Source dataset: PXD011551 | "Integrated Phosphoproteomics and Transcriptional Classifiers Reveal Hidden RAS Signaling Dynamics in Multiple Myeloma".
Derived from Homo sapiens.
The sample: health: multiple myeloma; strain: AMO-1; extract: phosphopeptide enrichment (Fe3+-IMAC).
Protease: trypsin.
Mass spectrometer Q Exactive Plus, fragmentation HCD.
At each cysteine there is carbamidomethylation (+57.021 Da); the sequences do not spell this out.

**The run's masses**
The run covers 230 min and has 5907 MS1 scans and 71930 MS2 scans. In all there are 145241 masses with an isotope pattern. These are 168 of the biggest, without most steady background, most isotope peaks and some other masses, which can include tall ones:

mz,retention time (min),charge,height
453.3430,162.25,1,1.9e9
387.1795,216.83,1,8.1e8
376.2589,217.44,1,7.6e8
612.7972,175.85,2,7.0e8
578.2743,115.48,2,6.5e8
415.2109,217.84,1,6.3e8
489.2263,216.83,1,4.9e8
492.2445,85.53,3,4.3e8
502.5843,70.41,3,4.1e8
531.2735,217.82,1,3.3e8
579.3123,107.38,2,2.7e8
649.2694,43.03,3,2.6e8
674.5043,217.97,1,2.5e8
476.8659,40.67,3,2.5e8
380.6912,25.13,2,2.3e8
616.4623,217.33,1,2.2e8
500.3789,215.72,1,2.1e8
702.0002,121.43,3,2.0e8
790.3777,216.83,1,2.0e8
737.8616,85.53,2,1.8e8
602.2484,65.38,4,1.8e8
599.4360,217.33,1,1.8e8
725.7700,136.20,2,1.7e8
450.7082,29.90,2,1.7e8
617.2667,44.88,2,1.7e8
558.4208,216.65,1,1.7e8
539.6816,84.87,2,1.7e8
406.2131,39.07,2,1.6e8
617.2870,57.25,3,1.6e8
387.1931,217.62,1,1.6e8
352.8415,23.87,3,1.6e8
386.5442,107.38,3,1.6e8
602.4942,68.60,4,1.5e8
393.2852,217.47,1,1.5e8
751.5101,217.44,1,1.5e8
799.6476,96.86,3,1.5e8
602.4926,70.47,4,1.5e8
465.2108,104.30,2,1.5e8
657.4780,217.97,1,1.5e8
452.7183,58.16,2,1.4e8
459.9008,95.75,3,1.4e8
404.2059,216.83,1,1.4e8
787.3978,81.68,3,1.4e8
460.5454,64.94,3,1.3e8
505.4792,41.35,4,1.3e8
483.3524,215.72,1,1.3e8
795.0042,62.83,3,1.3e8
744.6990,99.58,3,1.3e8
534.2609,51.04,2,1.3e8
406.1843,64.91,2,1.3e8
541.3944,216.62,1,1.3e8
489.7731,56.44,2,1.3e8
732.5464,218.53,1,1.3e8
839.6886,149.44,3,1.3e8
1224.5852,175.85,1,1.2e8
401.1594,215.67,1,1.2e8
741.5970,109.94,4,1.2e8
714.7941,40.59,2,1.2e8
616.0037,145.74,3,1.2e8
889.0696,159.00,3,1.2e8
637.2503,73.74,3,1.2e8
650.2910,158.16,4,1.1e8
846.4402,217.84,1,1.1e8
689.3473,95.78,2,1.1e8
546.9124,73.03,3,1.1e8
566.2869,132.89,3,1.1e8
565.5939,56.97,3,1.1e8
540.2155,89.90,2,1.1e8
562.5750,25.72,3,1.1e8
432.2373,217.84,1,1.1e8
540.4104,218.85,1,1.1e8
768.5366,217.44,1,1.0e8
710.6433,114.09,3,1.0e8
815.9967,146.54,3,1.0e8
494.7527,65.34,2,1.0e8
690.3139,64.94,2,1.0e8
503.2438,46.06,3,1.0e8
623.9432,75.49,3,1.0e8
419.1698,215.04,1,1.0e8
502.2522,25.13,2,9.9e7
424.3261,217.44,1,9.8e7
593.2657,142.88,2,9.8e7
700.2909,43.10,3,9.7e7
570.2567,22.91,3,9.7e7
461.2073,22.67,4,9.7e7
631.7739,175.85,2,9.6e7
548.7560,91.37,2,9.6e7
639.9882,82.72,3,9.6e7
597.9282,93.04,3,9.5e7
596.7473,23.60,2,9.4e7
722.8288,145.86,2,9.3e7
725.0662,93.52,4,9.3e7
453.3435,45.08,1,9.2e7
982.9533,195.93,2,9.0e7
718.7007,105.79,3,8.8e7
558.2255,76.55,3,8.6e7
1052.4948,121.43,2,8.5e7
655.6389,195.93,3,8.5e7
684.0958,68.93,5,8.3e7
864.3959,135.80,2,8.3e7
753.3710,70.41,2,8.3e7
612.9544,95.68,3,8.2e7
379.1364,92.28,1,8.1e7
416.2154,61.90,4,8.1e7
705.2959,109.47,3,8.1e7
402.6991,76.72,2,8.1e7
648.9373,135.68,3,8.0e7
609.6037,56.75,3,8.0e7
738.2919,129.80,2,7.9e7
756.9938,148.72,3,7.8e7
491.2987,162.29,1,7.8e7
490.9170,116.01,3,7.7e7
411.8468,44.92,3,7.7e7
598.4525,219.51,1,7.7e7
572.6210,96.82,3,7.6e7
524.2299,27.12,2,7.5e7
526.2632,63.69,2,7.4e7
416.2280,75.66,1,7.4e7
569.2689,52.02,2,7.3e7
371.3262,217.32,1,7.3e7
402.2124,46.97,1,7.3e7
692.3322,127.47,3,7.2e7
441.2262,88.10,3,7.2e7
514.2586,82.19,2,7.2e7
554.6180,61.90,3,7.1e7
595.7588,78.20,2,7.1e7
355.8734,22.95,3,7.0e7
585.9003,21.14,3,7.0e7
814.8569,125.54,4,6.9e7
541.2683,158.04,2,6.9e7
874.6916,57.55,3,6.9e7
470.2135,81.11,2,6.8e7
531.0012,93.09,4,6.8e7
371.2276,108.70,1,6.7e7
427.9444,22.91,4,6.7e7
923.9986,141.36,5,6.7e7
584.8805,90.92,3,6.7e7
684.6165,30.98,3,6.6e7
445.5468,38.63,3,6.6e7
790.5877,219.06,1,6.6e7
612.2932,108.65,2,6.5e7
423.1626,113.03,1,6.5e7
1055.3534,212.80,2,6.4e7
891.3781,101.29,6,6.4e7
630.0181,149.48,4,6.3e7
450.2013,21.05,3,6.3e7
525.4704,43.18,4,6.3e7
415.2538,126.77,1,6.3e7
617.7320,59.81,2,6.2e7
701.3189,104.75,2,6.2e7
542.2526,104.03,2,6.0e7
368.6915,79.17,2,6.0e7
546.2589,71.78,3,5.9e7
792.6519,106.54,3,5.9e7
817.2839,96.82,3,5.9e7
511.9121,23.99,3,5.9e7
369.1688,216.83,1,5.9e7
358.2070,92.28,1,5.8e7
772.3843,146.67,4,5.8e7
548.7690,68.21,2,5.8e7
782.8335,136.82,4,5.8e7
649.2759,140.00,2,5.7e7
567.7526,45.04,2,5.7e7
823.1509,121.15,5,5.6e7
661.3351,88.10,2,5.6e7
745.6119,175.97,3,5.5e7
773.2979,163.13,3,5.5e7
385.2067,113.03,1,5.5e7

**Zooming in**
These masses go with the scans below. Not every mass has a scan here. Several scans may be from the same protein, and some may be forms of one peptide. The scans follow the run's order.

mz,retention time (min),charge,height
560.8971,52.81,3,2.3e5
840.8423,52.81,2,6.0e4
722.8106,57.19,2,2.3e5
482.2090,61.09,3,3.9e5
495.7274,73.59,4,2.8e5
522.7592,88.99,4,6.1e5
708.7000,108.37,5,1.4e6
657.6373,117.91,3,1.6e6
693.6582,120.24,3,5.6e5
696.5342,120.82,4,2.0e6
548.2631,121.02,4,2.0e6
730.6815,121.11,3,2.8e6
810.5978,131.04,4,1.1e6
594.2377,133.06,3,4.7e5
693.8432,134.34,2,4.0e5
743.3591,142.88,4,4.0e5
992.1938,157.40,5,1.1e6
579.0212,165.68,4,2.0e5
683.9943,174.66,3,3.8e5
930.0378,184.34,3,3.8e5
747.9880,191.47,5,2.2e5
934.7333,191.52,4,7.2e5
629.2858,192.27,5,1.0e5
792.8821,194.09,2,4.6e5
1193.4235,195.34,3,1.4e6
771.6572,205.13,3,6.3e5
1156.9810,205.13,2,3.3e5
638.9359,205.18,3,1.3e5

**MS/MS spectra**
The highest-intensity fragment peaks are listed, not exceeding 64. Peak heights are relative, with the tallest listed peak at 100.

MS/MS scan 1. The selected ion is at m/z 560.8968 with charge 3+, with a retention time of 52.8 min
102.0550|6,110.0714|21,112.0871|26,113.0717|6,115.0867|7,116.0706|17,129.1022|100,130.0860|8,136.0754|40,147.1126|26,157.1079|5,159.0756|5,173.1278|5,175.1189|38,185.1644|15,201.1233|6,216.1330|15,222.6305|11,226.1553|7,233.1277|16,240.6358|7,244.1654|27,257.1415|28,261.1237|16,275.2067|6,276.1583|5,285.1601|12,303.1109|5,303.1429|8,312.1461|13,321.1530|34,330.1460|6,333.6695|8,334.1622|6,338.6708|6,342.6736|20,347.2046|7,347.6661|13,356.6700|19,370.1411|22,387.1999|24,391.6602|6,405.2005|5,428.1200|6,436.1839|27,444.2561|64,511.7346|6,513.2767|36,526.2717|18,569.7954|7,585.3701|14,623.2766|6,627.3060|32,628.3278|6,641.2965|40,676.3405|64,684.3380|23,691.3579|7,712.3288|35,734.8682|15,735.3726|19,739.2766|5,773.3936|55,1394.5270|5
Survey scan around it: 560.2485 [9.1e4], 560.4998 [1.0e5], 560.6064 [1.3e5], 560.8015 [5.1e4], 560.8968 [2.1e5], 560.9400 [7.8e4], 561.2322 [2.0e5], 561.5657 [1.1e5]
Top hit: RKGS[Phospho]DDAPYS[Phospho]PTAR
How sure: 99%
Matched peaks:
112.0871 → R-17 immonium
136.0754 → Y immonium
157.1079 → y1-18
175.1189 → y1
222.6305 → y4^2+
233.1277 → int PY-28
257.1415 → y5-98^2+
261.1237 → int PY
321.1530 → b6-98^2+
338.6708 → y6-98^2+
347.2046 → y3
356.6700 → b7-98^2+
370.1411 → b6^2+
387.1999 → y7-98^2+
405.2005 → b8-98^2+
428.1200 → int PYS[Phospho]
436.1839 → y7^2+
444.2561 → y4
513.2767 → y5-98
526.2717 → b5-98
641.2965 → b6-98
676.3405 → y6-98
712.3288 → b7-98
739.2766 → b6
773.3936 → y7-98

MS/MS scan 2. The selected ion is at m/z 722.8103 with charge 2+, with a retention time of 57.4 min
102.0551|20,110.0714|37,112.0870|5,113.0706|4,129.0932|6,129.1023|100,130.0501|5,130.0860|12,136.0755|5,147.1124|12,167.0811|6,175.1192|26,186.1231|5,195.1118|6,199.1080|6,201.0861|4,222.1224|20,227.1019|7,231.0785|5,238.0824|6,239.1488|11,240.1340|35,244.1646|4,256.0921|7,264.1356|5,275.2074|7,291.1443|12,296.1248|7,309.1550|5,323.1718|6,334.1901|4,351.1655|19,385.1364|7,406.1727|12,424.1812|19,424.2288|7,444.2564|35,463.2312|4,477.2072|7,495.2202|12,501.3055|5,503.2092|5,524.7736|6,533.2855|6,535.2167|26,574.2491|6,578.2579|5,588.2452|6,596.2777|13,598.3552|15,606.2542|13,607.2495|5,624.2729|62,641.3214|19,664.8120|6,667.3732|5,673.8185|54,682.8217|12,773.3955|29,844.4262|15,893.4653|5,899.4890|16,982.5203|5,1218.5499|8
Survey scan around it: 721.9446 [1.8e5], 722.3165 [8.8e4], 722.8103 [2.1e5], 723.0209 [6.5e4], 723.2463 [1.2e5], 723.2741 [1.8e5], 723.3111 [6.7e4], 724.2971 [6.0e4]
Compared with scan 1, the neutral mass is about 236.06 Da lighter. Shared peaks include that scan's y1 and y4. Moved by the same mass: that scan's b6 to 503.2092 (b5 here).
Top hit: KGSDDAPYS[Phospho]PTAR
How sure: 99%
Matched peaks:
112.0870 → R-17 immonium
136.0755 → Y immonium
175.1192 → y1
186.1231 → b2
444.2564 → y4
503.2092 → b5
574.2491 → b6
673.8185 → parent-98^2+
773.3955 → y7-98
844.4262 → y8-98
1218.5499 → y12-98

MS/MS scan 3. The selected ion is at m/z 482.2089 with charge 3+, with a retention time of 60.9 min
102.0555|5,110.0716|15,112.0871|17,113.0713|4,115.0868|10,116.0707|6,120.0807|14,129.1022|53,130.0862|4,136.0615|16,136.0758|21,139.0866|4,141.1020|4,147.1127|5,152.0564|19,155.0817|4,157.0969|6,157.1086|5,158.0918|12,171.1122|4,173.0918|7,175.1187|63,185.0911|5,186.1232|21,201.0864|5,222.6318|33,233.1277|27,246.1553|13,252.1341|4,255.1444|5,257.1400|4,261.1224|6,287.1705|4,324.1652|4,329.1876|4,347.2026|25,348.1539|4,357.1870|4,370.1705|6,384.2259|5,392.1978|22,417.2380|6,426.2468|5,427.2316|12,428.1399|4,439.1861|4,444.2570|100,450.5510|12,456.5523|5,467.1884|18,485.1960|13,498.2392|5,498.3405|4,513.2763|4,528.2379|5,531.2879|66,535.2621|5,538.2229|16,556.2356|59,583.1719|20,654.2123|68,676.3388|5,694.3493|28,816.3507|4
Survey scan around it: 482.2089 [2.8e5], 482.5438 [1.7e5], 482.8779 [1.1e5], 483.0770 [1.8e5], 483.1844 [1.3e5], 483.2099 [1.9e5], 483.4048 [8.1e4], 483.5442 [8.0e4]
Same neutral mass as scan 2, in a different charge state, but 4 min later. A modification may sit on another residue here, which would move the fragments between the two sites. Recurring here: scan 2's b2, y1 and y4.
Top hit: KGS[Phospho]DDAPYSPTAR
How sure: 99%
Matched peaks:
112.0871 → R-17 immonium
136.0758 → Y immonium
155.0817 → int TA-18
157.0969 → int SP-28
157.1086 → y1-18
158.0918 → y1-17
173.0918 → int TA
175.1187 → y1
185.0911 → int SP
186.1232 → b2
222.6318 → y4^2+
233.1277 → int PY-28
246.1553 → y2
255.1444 → b3-98
257.1400 → y5-18^2+
261.1224 → int PY
347.2026 → y3
348.1539 → int PYS
370.1705 → b4-98
426.2468 → y4-18
427.2316 → y4-17
444.2570 → y4
485.1960 → b5-98
513.2763 → y5-18
531.2879 → y5
556.2356 → b6-98
583.1719 → b5
654.2123 → b6
676.3388 → y6-18
694.3493 → y6
816.3507 → b8-98

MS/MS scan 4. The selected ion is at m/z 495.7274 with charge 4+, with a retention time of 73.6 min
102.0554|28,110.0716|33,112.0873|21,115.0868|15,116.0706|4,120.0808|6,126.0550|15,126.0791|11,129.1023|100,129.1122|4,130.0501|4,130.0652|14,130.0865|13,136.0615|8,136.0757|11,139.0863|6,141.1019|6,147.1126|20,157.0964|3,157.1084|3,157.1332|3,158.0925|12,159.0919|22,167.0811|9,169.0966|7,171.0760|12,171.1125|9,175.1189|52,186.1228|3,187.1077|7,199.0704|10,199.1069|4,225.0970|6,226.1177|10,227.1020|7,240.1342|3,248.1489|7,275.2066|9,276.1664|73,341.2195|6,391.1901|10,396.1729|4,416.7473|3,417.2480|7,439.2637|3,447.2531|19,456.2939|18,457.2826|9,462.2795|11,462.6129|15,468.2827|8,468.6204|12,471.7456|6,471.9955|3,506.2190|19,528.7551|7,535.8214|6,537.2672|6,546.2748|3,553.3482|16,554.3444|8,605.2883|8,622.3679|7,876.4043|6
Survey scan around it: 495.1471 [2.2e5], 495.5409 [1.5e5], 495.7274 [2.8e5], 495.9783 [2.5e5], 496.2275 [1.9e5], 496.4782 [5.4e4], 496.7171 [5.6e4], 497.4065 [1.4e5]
Top hit: KKDSVES[Phospho]HPTWVDDTR
How sure: 45%
Competing matches: KKDSVESHPT[Phospho]WVDDTR, 25%; KKDS[Phospho]VESHPTWVDDTR, 15%
Too few site-determining ions to place the modification firmly.
Matched peaks (best match):
102.0554 → E immonium
110.0716 → H immonium
112.0873 → R-17 immonium
129.1023 → b2^2+
129.1122 → R immonium
157.1084 → y1-18
158.0925 → y1-17
159.0919 → W immonium
169.0966 → int SV-18
171.1125 → int PT-28
175.1189 → y1
187.1077 → int SV
199.1069 → int PT
276.1664 → y2
391.1901 → y3
506.2190 → y4
546.2748 → b10-98^2+
605.2883 → y5

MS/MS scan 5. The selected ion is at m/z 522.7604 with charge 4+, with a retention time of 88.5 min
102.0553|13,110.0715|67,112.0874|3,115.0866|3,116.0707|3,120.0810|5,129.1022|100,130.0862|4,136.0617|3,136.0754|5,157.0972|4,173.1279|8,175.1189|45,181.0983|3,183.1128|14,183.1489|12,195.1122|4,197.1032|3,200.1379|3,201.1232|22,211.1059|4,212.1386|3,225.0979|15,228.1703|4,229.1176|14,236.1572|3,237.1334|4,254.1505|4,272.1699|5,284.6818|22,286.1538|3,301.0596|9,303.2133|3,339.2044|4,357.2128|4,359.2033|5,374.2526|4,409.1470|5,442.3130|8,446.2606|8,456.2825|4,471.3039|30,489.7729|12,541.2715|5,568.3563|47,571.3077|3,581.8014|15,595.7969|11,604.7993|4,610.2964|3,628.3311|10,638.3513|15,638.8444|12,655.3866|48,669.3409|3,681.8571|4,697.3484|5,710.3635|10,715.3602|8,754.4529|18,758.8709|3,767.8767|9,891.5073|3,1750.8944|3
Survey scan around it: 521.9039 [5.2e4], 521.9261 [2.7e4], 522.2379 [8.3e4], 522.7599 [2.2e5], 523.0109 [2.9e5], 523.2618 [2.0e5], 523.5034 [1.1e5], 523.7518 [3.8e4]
Top hit: KVEVDGSLS[Phospho]DSHVSPPAKR
How sure: 95%
Matched peaks:
102.0553 → E immonium
110.0715 → H immonium
112.0874 → R-17 immonium
173.1279 → int SL-28
175.1189 → y1
183.1128 → int SL-18
195.1122 → int PP
197.1032 → int SH-28
200.1379 → int AK
201.1232 → int SL
211.1059 → int VE-18
225.0979 → int SH
228.1703 → b2
229.1176 → int VE
236.1572 → y4^2+
237.1334 → int HV
284.6818 → y5^2+
286.1538 → b5^2+
303.2133 → y2
339.2044 → b3-18
357.2128 → b3
374.2526 → y3
446.2606 → y8^2+
456.2825 → b4
471.3039 → y4
489.7729 → y9^2+
568.3563 → y5
571.3077 → b5
581.8014 → y11-98^2+
628.3311 → b6
655.3866 → y6
681.8571 → y13-98^2+
697.3484 → b7-18
710.3635 → y14-98^2+
715.3602 → b7
754.4529 → y7
767.8767 → y15-98^2+
891.5073 → y8

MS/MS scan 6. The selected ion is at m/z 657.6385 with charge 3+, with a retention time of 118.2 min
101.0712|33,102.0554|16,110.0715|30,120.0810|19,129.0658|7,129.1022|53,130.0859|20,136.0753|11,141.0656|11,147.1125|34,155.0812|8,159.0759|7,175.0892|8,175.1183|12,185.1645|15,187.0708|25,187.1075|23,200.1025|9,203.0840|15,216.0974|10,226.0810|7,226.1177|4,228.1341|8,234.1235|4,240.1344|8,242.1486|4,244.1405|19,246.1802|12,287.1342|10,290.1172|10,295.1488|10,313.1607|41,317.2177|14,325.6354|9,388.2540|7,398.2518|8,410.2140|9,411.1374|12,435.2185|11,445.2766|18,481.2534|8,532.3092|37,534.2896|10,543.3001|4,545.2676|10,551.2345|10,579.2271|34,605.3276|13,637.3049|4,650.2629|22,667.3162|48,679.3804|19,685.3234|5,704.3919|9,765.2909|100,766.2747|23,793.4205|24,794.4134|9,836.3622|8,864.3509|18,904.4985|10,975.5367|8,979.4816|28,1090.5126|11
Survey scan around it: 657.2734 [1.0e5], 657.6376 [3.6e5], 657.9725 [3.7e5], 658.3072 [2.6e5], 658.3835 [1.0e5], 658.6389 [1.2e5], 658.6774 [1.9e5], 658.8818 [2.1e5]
Top hit: RSS[Phospho]PAADVQGENFSGAAVK
How sure: 95%
Competing matches: RS[Phospho]SPAADVQGENFSGAAVK, 5%
Too few site-determining ions to place the modification firmly.
Matched peaks (best match):
101.0712 → Q immonium
102.0554 → E immonium
120.0810 → F immonium
129.0658 → int GA
129.1022 → y1-18
130.0859 → y1-17
147.1125 → y1
159.0759 → int AD-28
187.0708 → int AD
200.1025 → int GAA
216.0974 → int SGA
228.1341 → int VQ
240.1344 → int PAA
242.1486 → int AAV
244.1405 → b2
246.1802 → y2
287.1342 → int SGAA
290.1172 → b5^2+
313.1607 → b3-98
317.2177 → y3
325.6354 → b6^2+
388.2540 → y4
410.2140 → b4-98
411.1374 → b3
445.2766 → y5
481.2534 → b5-98
532.3092 → y6
545.2676 → y11-18^2+
551.2345 → a5
579.2271 → b5
650.2629 → b6
667.3162 → b7-98
679.3804 → y7
765.2909 → b7
793.4205 → y8
836.3622 → a8
864.3509 → b8
979.4816 → y10
1090.5126 → y11-17
Further peaks fit a co-eluting peptide: VLQATVVAVGSGSK [z=2] - y5 435.2185, y6 534.2896, y7 605.3276, y8 704.3919

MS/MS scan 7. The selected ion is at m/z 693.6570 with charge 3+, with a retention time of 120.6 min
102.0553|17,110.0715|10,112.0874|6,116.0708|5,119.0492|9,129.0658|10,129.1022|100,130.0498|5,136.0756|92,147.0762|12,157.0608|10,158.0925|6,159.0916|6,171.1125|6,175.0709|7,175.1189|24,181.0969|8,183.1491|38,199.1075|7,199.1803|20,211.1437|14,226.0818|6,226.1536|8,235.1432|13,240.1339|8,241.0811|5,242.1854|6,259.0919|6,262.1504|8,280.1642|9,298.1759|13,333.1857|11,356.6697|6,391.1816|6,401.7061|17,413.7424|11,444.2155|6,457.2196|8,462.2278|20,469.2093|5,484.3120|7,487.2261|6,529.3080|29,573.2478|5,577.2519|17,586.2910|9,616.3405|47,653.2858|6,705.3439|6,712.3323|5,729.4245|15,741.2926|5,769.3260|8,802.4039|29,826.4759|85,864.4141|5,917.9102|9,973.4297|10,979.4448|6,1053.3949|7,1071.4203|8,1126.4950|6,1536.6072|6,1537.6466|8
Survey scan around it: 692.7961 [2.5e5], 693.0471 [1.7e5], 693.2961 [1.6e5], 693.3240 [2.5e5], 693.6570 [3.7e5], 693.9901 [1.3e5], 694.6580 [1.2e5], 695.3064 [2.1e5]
Top hit: no reliable match

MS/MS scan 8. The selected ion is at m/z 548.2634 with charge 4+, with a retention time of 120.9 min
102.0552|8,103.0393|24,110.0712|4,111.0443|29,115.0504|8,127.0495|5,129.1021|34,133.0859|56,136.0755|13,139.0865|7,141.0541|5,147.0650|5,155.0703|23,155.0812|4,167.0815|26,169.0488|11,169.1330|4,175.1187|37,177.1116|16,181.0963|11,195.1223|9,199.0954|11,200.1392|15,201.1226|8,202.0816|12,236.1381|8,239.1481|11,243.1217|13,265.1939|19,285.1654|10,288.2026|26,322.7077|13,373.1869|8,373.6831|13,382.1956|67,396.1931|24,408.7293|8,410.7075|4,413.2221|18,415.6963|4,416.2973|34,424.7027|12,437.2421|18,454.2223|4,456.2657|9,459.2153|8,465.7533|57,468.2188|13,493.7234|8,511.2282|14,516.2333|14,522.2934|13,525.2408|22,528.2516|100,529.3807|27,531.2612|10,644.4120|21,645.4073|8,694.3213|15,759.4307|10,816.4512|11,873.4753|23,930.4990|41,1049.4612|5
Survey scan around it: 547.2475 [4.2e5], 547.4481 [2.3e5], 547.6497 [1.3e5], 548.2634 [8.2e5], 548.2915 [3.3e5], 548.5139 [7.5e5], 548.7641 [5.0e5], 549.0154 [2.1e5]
Top hit: RQQDPS[Phospho]PGSNLGGGDDLKLR
How sure: 98%
Matched peaks:
115.0504 → int GG
155.0812 → int PG
175.1187 → y1
200.1392 → y3-17^2+
202.0816 → int SN
265.1939 → y4^2+
285.1654 → b2
288.2026 → y2
322.7077 → y5^2+
408.7293 → y7^2+
413.2221 → b3
416.2973 → y3
424.7027 → b8-98^2+
437.2421 → y8^2+
465.7533 → y9^2+
468.2188 → b9-98^2+
511.2282 → b4-17
522.2934 → y10^2+
525.2408 → b10-98^2+
528.2516 → b4
529.3807 → y4
644.4120 → y5
694.3213 → b6-98
759.4307 → y6
816.4512 → y7
873.4753 → y8
930.4990 → y9

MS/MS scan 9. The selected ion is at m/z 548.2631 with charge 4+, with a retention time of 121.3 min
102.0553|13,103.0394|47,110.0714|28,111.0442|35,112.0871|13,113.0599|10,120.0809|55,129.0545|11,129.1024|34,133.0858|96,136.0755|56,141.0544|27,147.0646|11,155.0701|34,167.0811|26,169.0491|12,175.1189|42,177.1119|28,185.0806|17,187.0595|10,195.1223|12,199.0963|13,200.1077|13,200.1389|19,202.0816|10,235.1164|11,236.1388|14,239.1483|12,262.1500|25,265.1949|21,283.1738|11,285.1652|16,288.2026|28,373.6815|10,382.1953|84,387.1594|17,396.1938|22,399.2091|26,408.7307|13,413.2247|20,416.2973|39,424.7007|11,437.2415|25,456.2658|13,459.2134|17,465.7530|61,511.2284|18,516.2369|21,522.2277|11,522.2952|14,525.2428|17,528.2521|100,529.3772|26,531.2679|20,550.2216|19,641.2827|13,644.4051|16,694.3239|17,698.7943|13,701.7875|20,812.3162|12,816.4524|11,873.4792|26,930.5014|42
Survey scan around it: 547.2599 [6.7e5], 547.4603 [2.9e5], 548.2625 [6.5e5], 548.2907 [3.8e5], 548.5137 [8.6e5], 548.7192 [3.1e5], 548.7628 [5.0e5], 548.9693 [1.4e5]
Same precursor as scan 8 and at about the same time. The peaks in common include that scan's y5, y7, y7^2+, y8, y8^2+, y9, y9^2+ and y10^2+.
Top hit: RQQDPS[Phospho]PGSNLGGGDDLKLR
How sure: 95%
Matched peaks:
112.0871 → R-17 immonium
175.1189 → y1
200.1389 → y3-17^2+
265.1949 → y4^2+
285.1652 → b2
288.2026 → y2
396.1938 → b3-17
408.7307 → y7^2+
413.2247 → b3
416.2973 → y3
424.7007 → b8-98^2+
437.2415 → y8^2+
465.7530 → y9^2+
511.2284 → b4-17
522.2952 → y10^2+
525.2428 → b10-98^2+
528.2521 → b4
529.3772 → y4
644.4051 → y5
694.3239 → b6-98
816.4524 → y7
873.4792 → y8
930.5014 → y9

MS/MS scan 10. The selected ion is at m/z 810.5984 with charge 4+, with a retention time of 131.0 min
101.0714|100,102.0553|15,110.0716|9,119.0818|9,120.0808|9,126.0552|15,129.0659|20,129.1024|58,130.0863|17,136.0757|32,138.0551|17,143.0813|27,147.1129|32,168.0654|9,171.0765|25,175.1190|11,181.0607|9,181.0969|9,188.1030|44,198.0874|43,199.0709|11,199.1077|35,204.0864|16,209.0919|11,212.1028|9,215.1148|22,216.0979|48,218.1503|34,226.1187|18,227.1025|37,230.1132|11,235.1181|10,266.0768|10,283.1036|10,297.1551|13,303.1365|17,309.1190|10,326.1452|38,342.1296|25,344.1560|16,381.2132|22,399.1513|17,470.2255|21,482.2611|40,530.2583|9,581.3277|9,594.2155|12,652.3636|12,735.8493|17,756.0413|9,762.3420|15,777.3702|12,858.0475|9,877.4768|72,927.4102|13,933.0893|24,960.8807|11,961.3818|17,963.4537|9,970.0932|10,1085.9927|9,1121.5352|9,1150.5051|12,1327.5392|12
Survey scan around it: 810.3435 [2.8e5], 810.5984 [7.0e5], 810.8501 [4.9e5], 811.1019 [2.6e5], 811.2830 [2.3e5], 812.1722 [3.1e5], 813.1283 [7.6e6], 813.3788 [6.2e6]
Top hit: NTQPEDGVEMDTRQS[Phospho]PHDEDPQAVTYAK as its M+1 isotope
How sure: 75%
Competing matches: NTQPEDGVEMDT[Phospho]RQSPHDEDPQAVTYAK as its M+1 isotope, 15%
Too few site-determining ions to place the modification firmly.
Matched peaks (best match):
101.0714 → Q immonium
102.0553 → E immonium
110.0716 → H immonium
129.1024 → y1-18
130.0863 → y1-17
136.0757 → Y immonium
147.1129 → y1
188.1030 → a2
198.0874 → b2-18
199.0709 → b2-17
216.0979 → b2
218.1503 → y2
297.1551 → int PQA
326.1452 → b3-18
342.1296 → int PED
344.1560 → b3
381.2132 → y3
399.1513 → int PEDG
482.2611 → y4
581.3277 → y5
594.2155 → int PHDED
652.3636 → y6
735.8493 → y13^2+
877.4768 → y8
1085.9927 → y19-98^2+
1150.5051 → y20-98^2+

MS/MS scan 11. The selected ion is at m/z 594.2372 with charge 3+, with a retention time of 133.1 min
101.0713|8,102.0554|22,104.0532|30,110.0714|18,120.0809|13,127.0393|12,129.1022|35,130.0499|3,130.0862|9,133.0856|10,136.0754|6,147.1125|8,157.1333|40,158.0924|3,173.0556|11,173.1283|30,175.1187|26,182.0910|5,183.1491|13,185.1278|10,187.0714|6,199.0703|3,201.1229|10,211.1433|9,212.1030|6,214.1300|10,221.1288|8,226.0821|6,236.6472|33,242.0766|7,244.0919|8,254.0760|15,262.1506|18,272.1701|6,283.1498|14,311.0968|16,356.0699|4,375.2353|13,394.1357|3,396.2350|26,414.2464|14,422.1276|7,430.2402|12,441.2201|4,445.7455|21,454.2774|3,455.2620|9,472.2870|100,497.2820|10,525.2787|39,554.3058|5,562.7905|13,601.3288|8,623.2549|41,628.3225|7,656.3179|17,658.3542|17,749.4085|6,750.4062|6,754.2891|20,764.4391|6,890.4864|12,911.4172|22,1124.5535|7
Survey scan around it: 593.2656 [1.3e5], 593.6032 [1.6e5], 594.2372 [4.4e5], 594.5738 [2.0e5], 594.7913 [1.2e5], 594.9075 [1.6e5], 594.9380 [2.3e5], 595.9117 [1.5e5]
Top hit: RGS[Phospho]LEMSS[Phospho]DGEPLSR
How sure: 60%
Competing matches: RGS[Phospho]LEMS[Phospho]SDGEPLSR, 40%
Too few site-determining ions to place the modification firmly.
Matched peaks (best match):
102.0554 → E immonium
104.0532 → M immonium
158.0924 → y1-17
173.0556 → int DG
173.1283 → int LS-28
175.1187 → y1
183.1491 → int PL-28
187.0714 → int GE
201.1229 → int LS
211.1433 → int PL
214.1300 → b2
236.6472 → y4^2+
262.1506 → y2
283.1498 → b3-98
375.2353 → y3
396.2350 → b4-98
454.2774 → y4-18
455.2620 → y4-17
472.2870 → y4
525.2787 → b5-98
601.3288 → y5
623.2549 → b5
656.3179 → b6-98
658.3542 → y6
754.2891 → b6

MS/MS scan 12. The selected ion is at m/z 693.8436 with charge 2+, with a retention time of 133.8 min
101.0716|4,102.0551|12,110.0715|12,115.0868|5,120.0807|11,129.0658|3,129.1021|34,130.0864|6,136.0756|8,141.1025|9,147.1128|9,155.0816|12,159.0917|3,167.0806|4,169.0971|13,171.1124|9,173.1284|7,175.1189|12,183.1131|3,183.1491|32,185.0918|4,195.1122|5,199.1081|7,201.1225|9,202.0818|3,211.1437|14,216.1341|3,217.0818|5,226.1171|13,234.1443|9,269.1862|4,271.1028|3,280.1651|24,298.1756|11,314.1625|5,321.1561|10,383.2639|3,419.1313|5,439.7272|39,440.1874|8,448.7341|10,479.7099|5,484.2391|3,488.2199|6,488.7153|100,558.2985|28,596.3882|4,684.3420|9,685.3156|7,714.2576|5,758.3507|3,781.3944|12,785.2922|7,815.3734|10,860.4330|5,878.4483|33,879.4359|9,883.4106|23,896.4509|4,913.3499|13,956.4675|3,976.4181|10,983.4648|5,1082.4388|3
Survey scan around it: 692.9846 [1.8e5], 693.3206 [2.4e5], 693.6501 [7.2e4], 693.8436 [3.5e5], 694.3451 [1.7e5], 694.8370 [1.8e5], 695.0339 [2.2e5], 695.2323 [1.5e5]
Top hit: LSPLPPGS[Phospho]PGSAAR
How sure: 99%
Matched peaks:
155.0816 → int PG
167.0806 → int SP-18
173.1284 → a2
175.1189 → y1
183.1131 → b2-18
183.1491 → int PL-28
185.0918 → int SP
195.1122 → int PP
201.1225 → b2
211.1437 → int PL
280.1651 → b3-18
298.1756 → b3
314.1625 → y7-98^2+
419.1313 → int PPGS[Phospho]
439.7272 → y10-98^2+
440.1874 → y9^2+
479.7099 → y10-18^2+
488.7153 → y10^2+
558.2985 → y6
684.3420 → y8-98
781.3944 → y9-98
878.4483 → y10-98
976.4181 → y10
983.4648 → b10

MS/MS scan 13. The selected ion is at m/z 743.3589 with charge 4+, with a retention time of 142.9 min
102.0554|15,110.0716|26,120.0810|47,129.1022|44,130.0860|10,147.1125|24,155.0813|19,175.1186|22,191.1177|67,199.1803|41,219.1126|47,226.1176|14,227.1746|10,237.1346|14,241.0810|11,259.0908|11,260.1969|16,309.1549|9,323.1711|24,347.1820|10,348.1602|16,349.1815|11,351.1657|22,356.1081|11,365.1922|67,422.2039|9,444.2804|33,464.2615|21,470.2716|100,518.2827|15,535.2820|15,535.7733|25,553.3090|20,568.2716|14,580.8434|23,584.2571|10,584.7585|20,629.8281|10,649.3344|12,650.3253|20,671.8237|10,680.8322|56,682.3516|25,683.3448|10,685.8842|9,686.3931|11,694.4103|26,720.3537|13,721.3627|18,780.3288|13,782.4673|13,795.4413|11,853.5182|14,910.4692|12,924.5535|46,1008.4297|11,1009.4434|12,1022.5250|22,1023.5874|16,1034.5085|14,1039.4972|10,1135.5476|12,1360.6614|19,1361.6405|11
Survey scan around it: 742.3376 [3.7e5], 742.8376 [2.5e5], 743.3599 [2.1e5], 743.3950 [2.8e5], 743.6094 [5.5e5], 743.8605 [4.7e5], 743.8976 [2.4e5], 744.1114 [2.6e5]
Top hit: LLGSKS[Phospho]PGPGPGPGAGAEPGATGGSSHFISSR
How sure: 45%
Competing matches: LLGS[Phospho]KSPGPGPGPGAGAEPGATGGSSHFISSR, 10%
Too few site-determining ions to place the modification firmly.
Matched peaks (best match):
102.0554 → E immonium
110.0716 → H immonium
120.0810 → F immonium
175.1186 → y1
199.1803 → a2
226.1176 → int PGA
227.1746 → b2
309.1549 → int PGPG
349.1815 → y3
568.2716 → y11^2+
671.8237 → y14-18^2+
680.8322 → y14^2+
1034.5085 → y10
1135.5476 → y11
1360.6614 → y14

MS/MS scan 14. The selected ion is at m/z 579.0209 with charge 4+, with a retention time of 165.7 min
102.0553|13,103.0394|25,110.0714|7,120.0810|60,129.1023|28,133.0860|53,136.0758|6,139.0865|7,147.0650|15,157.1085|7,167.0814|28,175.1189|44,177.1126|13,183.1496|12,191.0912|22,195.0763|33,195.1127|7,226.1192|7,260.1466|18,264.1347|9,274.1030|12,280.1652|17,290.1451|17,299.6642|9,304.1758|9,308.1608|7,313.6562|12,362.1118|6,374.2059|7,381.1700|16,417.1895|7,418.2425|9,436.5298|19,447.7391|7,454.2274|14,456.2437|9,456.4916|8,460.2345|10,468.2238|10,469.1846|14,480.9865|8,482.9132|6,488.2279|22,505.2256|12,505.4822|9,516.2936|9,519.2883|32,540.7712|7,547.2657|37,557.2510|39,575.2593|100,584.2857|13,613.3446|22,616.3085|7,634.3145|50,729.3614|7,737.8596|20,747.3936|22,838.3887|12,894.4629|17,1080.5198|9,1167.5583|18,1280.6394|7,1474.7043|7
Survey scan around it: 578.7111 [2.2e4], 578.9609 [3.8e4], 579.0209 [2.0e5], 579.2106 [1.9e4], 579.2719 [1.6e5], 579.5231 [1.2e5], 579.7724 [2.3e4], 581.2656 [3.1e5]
Top hit: REMASPPS[Phospho]PLSGEFLDTKDR
How sure: 95%
Matched peaks:
102.0553 → E immonium
120.0810 → F immonium
157.1085 → y1-18
175.1189 → y1
195.1127 → int PP
260.1466 → y4^2+
274.1030 → int SGE
290.1451 → y2
362.1118 → int PPS[Phospho]
374.2059 → y6^2+
417.1895 → b3
418.2425 → y3
447.7391 → y7^2+
460.2345 → a4
468.2238 → b9-98^2+
488.2279 → b4
505.2256 → int EFLD
519.2883 → y4
540.7712 → y9^2+
547.2657 → a5
557.2510 → b5-18
575.2593 → b5
584.2857 → y10^2+
616.3085 → y5-18
634.3145 → y5
747.3936 → y6
838.3887 → b8-98
894.4629 → y7
1080.5198 → y9
1167.5583 → y10
1280.6394 → y11

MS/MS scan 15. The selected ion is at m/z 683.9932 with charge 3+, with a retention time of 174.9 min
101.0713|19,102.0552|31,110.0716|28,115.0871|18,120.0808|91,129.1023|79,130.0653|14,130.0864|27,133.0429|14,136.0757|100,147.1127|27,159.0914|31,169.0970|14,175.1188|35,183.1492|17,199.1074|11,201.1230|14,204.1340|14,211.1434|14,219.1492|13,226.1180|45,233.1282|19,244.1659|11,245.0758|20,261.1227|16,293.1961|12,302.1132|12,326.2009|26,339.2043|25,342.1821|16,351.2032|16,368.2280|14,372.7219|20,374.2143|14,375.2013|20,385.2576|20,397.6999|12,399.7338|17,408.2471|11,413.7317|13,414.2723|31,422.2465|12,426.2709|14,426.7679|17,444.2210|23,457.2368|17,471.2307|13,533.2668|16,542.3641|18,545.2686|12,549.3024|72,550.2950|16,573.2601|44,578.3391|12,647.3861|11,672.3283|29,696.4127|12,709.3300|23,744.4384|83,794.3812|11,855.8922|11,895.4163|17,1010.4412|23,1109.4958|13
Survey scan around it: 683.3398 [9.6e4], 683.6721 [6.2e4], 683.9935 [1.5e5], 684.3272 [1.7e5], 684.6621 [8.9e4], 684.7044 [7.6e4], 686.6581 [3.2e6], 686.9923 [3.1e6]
Top hit: TKRS[Phospho]IQFVDWCPTGFK
How sure: 55%
Competing matches: T[Phospho]KRSIQFVDWCPTGFK, 40%
Too few site-determining ions to place the modification firmly.
Matched peaks (best match):
101.0713 → Q immonium
120.0808 → F immonium
129.1023 → y1-18
130.0864 → y1-17
133.0429 → C(cam) immonium
147.1127 → y1
159.0914 → W immonium
351.2032 → y3
375.2013 → int QFV
397.6999 → b6^2+
422.2465 → b7-98^2+
471.2307 → b7^2+
549.3024 → y5
696.4127 → b6-98
709.3300 → y6
794.3812 → b6
895.4163 → y7
1010.4412 → y8
1109.4958 → y9

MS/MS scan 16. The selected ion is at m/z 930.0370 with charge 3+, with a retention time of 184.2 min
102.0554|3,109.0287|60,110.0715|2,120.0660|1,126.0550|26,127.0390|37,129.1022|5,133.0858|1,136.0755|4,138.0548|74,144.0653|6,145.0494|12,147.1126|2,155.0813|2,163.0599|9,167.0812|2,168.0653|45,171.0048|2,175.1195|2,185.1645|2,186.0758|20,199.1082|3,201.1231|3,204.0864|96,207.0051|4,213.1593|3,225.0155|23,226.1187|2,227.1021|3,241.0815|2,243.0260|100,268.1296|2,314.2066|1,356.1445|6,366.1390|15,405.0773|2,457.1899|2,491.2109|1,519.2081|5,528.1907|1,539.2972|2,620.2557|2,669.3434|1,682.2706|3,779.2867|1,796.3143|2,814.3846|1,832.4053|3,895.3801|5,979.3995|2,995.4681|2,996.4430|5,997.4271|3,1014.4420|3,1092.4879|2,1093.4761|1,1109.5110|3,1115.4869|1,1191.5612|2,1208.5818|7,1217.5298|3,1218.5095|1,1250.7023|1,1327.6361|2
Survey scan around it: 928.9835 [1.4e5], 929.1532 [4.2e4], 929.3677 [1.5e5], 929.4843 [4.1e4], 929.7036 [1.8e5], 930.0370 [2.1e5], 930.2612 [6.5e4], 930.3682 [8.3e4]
Top hit: not identified

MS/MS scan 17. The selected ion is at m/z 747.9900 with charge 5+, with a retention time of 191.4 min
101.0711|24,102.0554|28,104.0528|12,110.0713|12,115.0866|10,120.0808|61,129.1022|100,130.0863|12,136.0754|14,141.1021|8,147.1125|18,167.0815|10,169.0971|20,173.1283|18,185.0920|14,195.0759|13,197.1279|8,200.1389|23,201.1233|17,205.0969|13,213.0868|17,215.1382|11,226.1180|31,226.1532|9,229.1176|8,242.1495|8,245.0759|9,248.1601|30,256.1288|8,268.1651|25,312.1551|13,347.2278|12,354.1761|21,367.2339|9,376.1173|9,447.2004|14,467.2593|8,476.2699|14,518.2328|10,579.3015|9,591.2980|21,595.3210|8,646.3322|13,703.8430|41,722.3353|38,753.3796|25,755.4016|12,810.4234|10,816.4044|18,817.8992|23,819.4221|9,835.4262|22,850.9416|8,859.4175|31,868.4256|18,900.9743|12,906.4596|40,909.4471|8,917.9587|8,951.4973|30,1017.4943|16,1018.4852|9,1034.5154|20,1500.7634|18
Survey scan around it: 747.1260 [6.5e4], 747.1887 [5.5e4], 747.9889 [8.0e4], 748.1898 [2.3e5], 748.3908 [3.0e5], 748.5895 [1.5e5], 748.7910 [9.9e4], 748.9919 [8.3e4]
Top hit: FGGGQAKTS[Phospho]PKPAVVETVTTAKPQQIQALMDEVTK
How sure: 90%
Competing matches: FGGGQAKT[Phospho]SPKPAVVETVTTAKPQQIQALMDEVTK, 10%
Too few site-determining ions to place the modification firmly.
Matched peaks (best match):
101.0711 → Q immonium
102.0554 → E immonium
104.0528 → M immonium
120.0808 → F immonium
129.1022 → y1-18
130.0863 → y1-17
141.1021 → int PA-28
147.1125 → y1
169.0971 → int PA
173.1283 → int TV-28
200.1389 → int AK
201.1233 → int TV
205.0969 → b2
226.1180 → int PQ
226.1532 → int PK
229.1176 → int VE
242.1495 → int QI
245.0759 → int DE
248.1601 → y2
268.1651 → int PAV
347.2278 → y3
354.1761 → int PQQ
367.2339 → int PAVV
376.1173 → int MDE
447.2004 → b5
467.2593 → int PQQI
476.2699 → y4
518.2328 → b6
591.2980 → y5
595.3210 → int PQQIQ
646.3322 → b7
703.8430 → b14^2+
722.3353 → y6
753.3796 → b15^2+
810.4234 → y22^3+
816.4044 → b9-98
817.8992 → b16^2+
819.4221 → b17-98^2+
835.4262 → y7
859.4175 → b17-18^2+
868.4256 → b17^2+
900.9743 → y16^2+
906.4596 → y8
909.4471 → b18-17^2+
917.9587 → b18^2+
951.4973 → y17^2+
1017.4943 → y9-17
1034.5154 → y9
1500.7634 → y13

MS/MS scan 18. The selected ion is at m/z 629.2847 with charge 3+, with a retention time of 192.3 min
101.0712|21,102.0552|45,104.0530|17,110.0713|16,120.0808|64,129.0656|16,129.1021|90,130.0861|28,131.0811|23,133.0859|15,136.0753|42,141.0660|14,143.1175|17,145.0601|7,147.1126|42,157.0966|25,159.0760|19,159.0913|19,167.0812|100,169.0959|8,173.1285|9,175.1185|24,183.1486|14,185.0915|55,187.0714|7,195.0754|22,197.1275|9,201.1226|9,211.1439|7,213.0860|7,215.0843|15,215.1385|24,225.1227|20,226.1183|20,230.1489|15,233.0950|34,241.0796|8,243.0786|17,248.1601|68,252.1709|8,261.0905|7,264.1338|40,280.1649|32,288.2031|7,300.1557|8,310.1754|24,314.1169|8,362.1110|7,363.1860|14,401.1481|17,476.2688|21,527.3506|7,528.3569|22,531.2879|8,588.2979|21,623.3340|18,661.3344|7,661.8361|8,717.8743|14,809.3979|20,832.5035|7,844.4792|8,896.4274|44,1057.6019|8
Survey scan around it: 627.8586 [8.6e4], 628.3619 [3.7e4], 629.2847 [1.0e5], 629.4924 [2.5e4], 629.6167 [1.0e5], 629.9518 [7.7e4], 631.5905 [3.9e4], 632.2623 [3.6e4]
Top hit: EMASPPS[Phospho]PLSGEFLDTK
How sure: 85%
Competing matches: EMAS[Phospho]PPSPLSGEFLDTK, 10%
Too few site-determining ions to place the modification firmly.
Matched peaks (best match):
102.0552 → a1
104.0530 → M immonium
120.0808 → F immonium
129.1021 → y1-18
130.0861 → y1-17
147.1126 → y1
230.1489 → y2-18
233.0950 → a2
243.0786 → b2-18
248.1601 → y2
261.0905 → b2
314.1169 → b3-18
362.1110 → int PPS[Phospho]
363.1860 → y3
401.1481 → b4-18
476.2688 → y4
588.2979 → y11-98^2+
623.3340 → y5
809.3979 → y7
896.4274 → y8

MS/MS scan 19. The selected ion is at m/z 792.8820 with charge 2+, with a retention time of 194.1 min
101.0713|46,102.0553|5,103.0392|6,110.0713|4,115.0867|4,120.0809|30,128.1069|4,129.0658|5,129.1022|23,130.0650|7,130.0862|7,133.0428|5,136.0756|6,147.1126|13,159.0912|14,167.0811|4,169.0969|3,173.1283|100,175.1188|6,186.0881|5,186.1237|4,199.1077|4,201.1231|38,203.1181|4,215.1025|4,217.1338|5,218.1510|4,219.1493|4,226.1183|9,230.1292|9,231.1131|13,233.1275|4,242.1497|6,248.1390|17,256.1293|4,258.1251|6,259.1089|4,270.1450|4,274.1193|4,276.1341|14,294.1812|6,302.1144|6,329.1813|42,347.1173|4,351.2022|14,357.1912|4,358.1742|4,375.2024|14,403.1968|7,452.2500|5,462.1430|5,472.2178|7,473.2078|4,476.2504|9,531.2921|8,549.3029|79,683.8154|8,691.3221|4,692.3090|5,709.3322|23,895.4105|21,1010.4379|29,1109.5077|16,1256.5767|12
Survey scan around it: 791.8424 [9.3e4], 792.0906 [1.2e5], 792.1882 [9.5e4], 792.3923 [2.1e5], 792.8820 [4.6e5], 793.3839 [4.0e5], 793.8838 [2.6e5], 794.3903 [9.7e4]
Top hit: SIQFVDWCPTGFK
How sure: 99%
Matched peaks:
101.0713 → Q immonium
120.0809 → F immonium
129.1022 → y1-18
130.0862 → y1-17
133.0428 → C(cam) immonium
147.1126 → y1
159.0912 → W immonium
173.1283 → a2
199.1077 → int PT
201.1231 → b2
215.1025 → int VD
242.1497 → int IQ
248.1390 → int QF-28
256.1293 → int PTG
274.1193 → int DW-28
276.1341 → int QF
294.1812 → y2
302.1144 → int DW
329.1813 → b3
347.1173 → int WC
351.2022 → y3
375.2024 → int QFV
403.1968 → int PTGF
452.2500 → y4
462.1430 → int DWC
476.2504 → b4
531.2921 → y5-18
549.3029 → y5
683.8154 → y11-18^2+
691.3221 → y6-18
692.3090 → y6-17
709.3322 → y6
895.4105 → y7
1010.4379 → y8
1109.5077 → y9
1256.5767 → y10

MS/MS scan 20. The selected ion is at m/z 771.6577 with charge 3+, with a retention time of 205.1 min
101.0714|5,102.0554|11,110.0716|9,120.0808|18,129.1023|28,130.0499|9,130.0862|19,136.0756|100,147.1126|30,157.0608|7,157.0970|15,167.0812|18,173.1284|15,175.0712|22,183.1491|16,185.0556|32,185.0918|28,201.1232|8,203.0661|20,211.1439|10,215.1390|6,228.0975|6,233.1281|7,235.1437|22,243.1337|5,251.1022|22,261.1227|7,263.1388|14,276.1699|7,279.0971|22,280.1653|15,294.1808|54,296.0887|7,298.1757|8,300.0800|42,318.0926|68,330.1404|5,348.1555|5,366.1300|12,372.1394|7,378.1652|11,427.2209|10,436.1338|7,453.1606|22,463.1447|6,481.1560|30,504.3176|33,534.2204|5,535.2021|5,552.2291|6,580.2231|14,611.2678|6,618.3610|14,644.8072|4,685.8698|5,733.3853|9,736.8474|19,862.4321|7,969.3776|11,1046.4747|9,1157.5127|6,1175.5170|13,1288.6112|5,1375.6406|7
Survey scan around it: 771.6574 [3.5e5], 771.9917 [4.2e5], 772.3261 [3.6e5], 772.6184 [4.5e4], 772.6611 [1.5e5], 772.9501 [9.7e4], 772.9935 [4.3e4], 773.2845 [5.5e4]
Top hit: DSDYVYPSLES[Phospho]DEDNPIFK
How sure: 95%
Matched peaks:
102.0554 → E immonium
120.0808 → F immonium
129.1023 → y1-18
130.0862 → y1-17
136.0756 → Y immonium
147.1126 → y1
157.0970 → int PS-28
167.0812 → int PS-18
173.1284 → int SL-28
175.0712 → a2
183.1491 → int PI-28
185.0556 → b2-18
185.0918 → int PS
201.1232 → int SL
203.0661 → b2
211.1439 → int PI
215.1390 → int LE-28
233.1281 → int YP-28
235.1437 → int YV-28
243.1337 → int LE
251.1022 → int DY-28
261.1227 → int YP
263.1388 → int YV
276.1699 → y2-18
279.0971 → int DY
280.1653 → int PSL-18
294.1808 → y2
298.1757 → int PSL
300.0800 → b3-18
318.0926 → b3
348.1555 → int YPS
366.1300 → int SDY
378.1652 → int DYV
427.2209 → int PSLE
453.1606 → a4
463.1447 → b4-18
481.1560 → b4
504.3176 → y4
552.2291 → a5
580.2231 → b5
618.3610 → y5
644.8072 → y11-98^2+
733.3853 → y6
736.8474 → y13-98^2+
862.4321 → y7
1046.4747 → y9-98
1175.5170 → y10-98
1288.6112 → y11-98
1375.6406 → y12-98

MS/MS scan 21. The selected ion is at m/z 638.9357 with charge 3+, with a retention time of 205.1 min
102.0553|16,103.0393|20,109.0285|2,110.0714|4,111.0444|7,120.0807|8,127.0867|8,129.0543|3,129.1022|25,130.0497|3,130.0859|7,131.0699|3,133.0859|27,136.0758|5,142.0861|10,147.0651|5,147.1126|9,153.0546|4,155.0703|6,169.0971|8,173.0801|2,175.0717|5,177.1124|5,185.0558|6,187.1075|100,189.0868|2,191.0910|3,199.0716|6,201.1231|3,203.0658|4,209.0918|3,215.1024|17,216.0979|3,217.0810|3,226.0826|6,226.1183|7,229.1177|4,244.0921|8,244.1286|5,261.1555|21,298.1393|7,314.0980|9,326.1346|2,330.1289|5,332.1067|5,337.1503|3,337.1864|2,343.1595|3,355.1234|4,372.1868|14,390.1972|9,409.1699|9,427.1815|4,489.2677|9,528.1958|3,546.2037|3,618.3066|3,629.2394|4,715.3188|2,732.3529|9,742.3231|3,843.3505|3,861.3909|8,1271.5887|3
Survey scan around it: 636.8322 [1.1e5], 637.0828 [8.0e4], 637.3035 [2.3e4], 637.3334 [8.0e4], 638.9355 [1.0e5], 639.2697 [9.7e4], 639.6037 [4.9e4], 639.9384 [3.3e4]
Top hit: DVDSEIS[Phospho]DLENEVENK
How sure: 95%
Matched peaks:
102.0553 → E immonium
129.1022 → y1-18
130.0859 → y1-17
147.1126 → y1
175.0717 → int DS-28
185.0558 → int DS-18
187.1075 → a2
189.0868 → int SE-28
199.0716 → int SE-18
201.1231 → int DL-28
203.0658 → int DS
215.1024 → b2
216.0979 → int EN-28
217.0810 → int SE
226.0826 → int EN-18
229.1177 → int DL
244.0921 → int EN
244.1286 → y2-17
261.1555 → y2
314.0980 → int DSE-18
330.1289 → b3
332.1067 → int DSE
343.1595 → int NEV
372.1868 → y3-18
390.1972 → y3
489.2677 → y4
528.1958 → b5-18
546.2037 → b5
618.3066 → y5
715.3188 → y6-17
732.3529 → y6
861.3909 → y7

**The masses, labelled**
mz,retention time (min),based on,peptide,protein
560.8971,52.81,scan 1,RKGS[Phospho]DDAPYS[Phospho]PTAR,PHF2
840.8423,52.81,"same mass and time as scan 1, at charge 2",RKGS[Phospho]DDAPYS[Phospho]PTAR,PHF2
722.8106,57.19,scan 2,KGSDDAPYS[Phospho]PTAR,PHF2
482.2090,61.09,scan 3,KGS[Phospho]DDAPYSPTAR,PHF2
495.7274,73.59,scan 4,KKDSVES[Phospho]HPTWVDDTR (site uncertain),EEIG1
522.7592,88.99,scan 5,KVEVDGSLS[Phospho]DSHVSPPAKR,ATAD2B
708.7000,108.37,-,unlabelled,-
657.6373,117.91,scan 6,RSS[Phospho]PAADVQGENFSGAAVK (site uncertain),a variant or close relative of LILRB4
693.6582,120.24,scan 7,unlabelled,-
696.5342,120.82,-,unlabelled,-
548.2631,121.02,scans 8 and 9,RQQDPS[Phospho]PGSNLGGGDDLKLR,CBFB
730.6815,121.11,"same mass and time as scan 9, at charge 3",RQQDPS[Phospho]PGSNLGGGDDLKLR,CBFB
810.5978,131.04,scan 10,NTQPEDGVEMDTRQS[Phospho]PHDEDPQAVTYAK as its M+1 isotope (site uncertain),LILRB4
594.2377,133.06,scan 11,RGS[Phospho]LEMSS[Phospho]DGEPLSR (site uncertain),AEBP2
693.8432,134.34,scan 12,LSPLPPGS[Phospho]PGSAAR,AEBP2
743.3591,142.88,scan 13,LLGSKS[Phospho]PGPGPGPGAGAEPGATGGSSHFISSR (only a guess),"ATAD2B, if the peptide is right"
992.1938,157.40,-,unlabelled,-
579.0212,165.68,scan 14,REMASPPS[Phospho]PLSGEFLDTKDR,LILRB4 (or a close relative)
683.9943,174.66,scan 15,TKRS[Phospho]IQFVDWCPTGFK (site uncertain),TUBA1B (or a close relative)
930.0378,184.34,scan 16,unlabelled,-
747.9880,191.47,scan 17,FGGGQAKTS[Phospho]PKPAVVETVTTAKPQQIQALMDEVTK (site uncertain),MARS1
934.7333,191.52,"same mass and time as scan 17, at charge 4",FGGGQAKTS[Phospho]PKPAVVETVTTAKPQQIQALMDEVTK (site uncertain),MARS1
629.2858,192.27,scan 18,EMASPPS[Phospho]PLSGEFLDTK (site uncertain),LILRB4 (or a close relative)
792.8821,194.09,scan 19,SIQFVDWCPTGFK,TUBA1B (or a close relative)
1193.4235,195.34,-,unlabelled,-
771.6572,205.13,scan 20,DSDYVYPSLES[Phospho]DEDNPIFK,PHF2
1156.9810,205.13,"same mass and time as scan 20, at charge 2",DSDYVYPSLES[Phospho]DEDNPIFK,PHF2
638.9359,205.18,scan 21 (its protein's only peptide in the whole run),DVDSEIS[Phospho]DLENEVENK,SMC6 (rests on one peptide)

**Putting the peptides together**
- Scans 1, 2, 3 and 20: 3 peptides of Lysine-specific demethylase PHF2 (PHF2, O75151). These scans cover residues 872-890 and 896-909 of its 1096 residues.
- Scans 6, 10, 14 and 18: 4 peptides of Leukocyte immunoglobulin-like receptor subfamily B member 4 (LILRB4, Q8NHJ6) or of its close relatives.
- Scans 11 and 12: 2 peptides of Zinc finger protein AEBP2 (AEBP2, Q6ZN18). These scans cover residues 17-30 and 204-218 of its 517 residues.
- Scans 15 and 19: 2 peptides of Tubulin alpha-1B chain (TUBA1B, P68363). These scans cover residues 337-352 of its 451 residues. Each could also come from a close relative.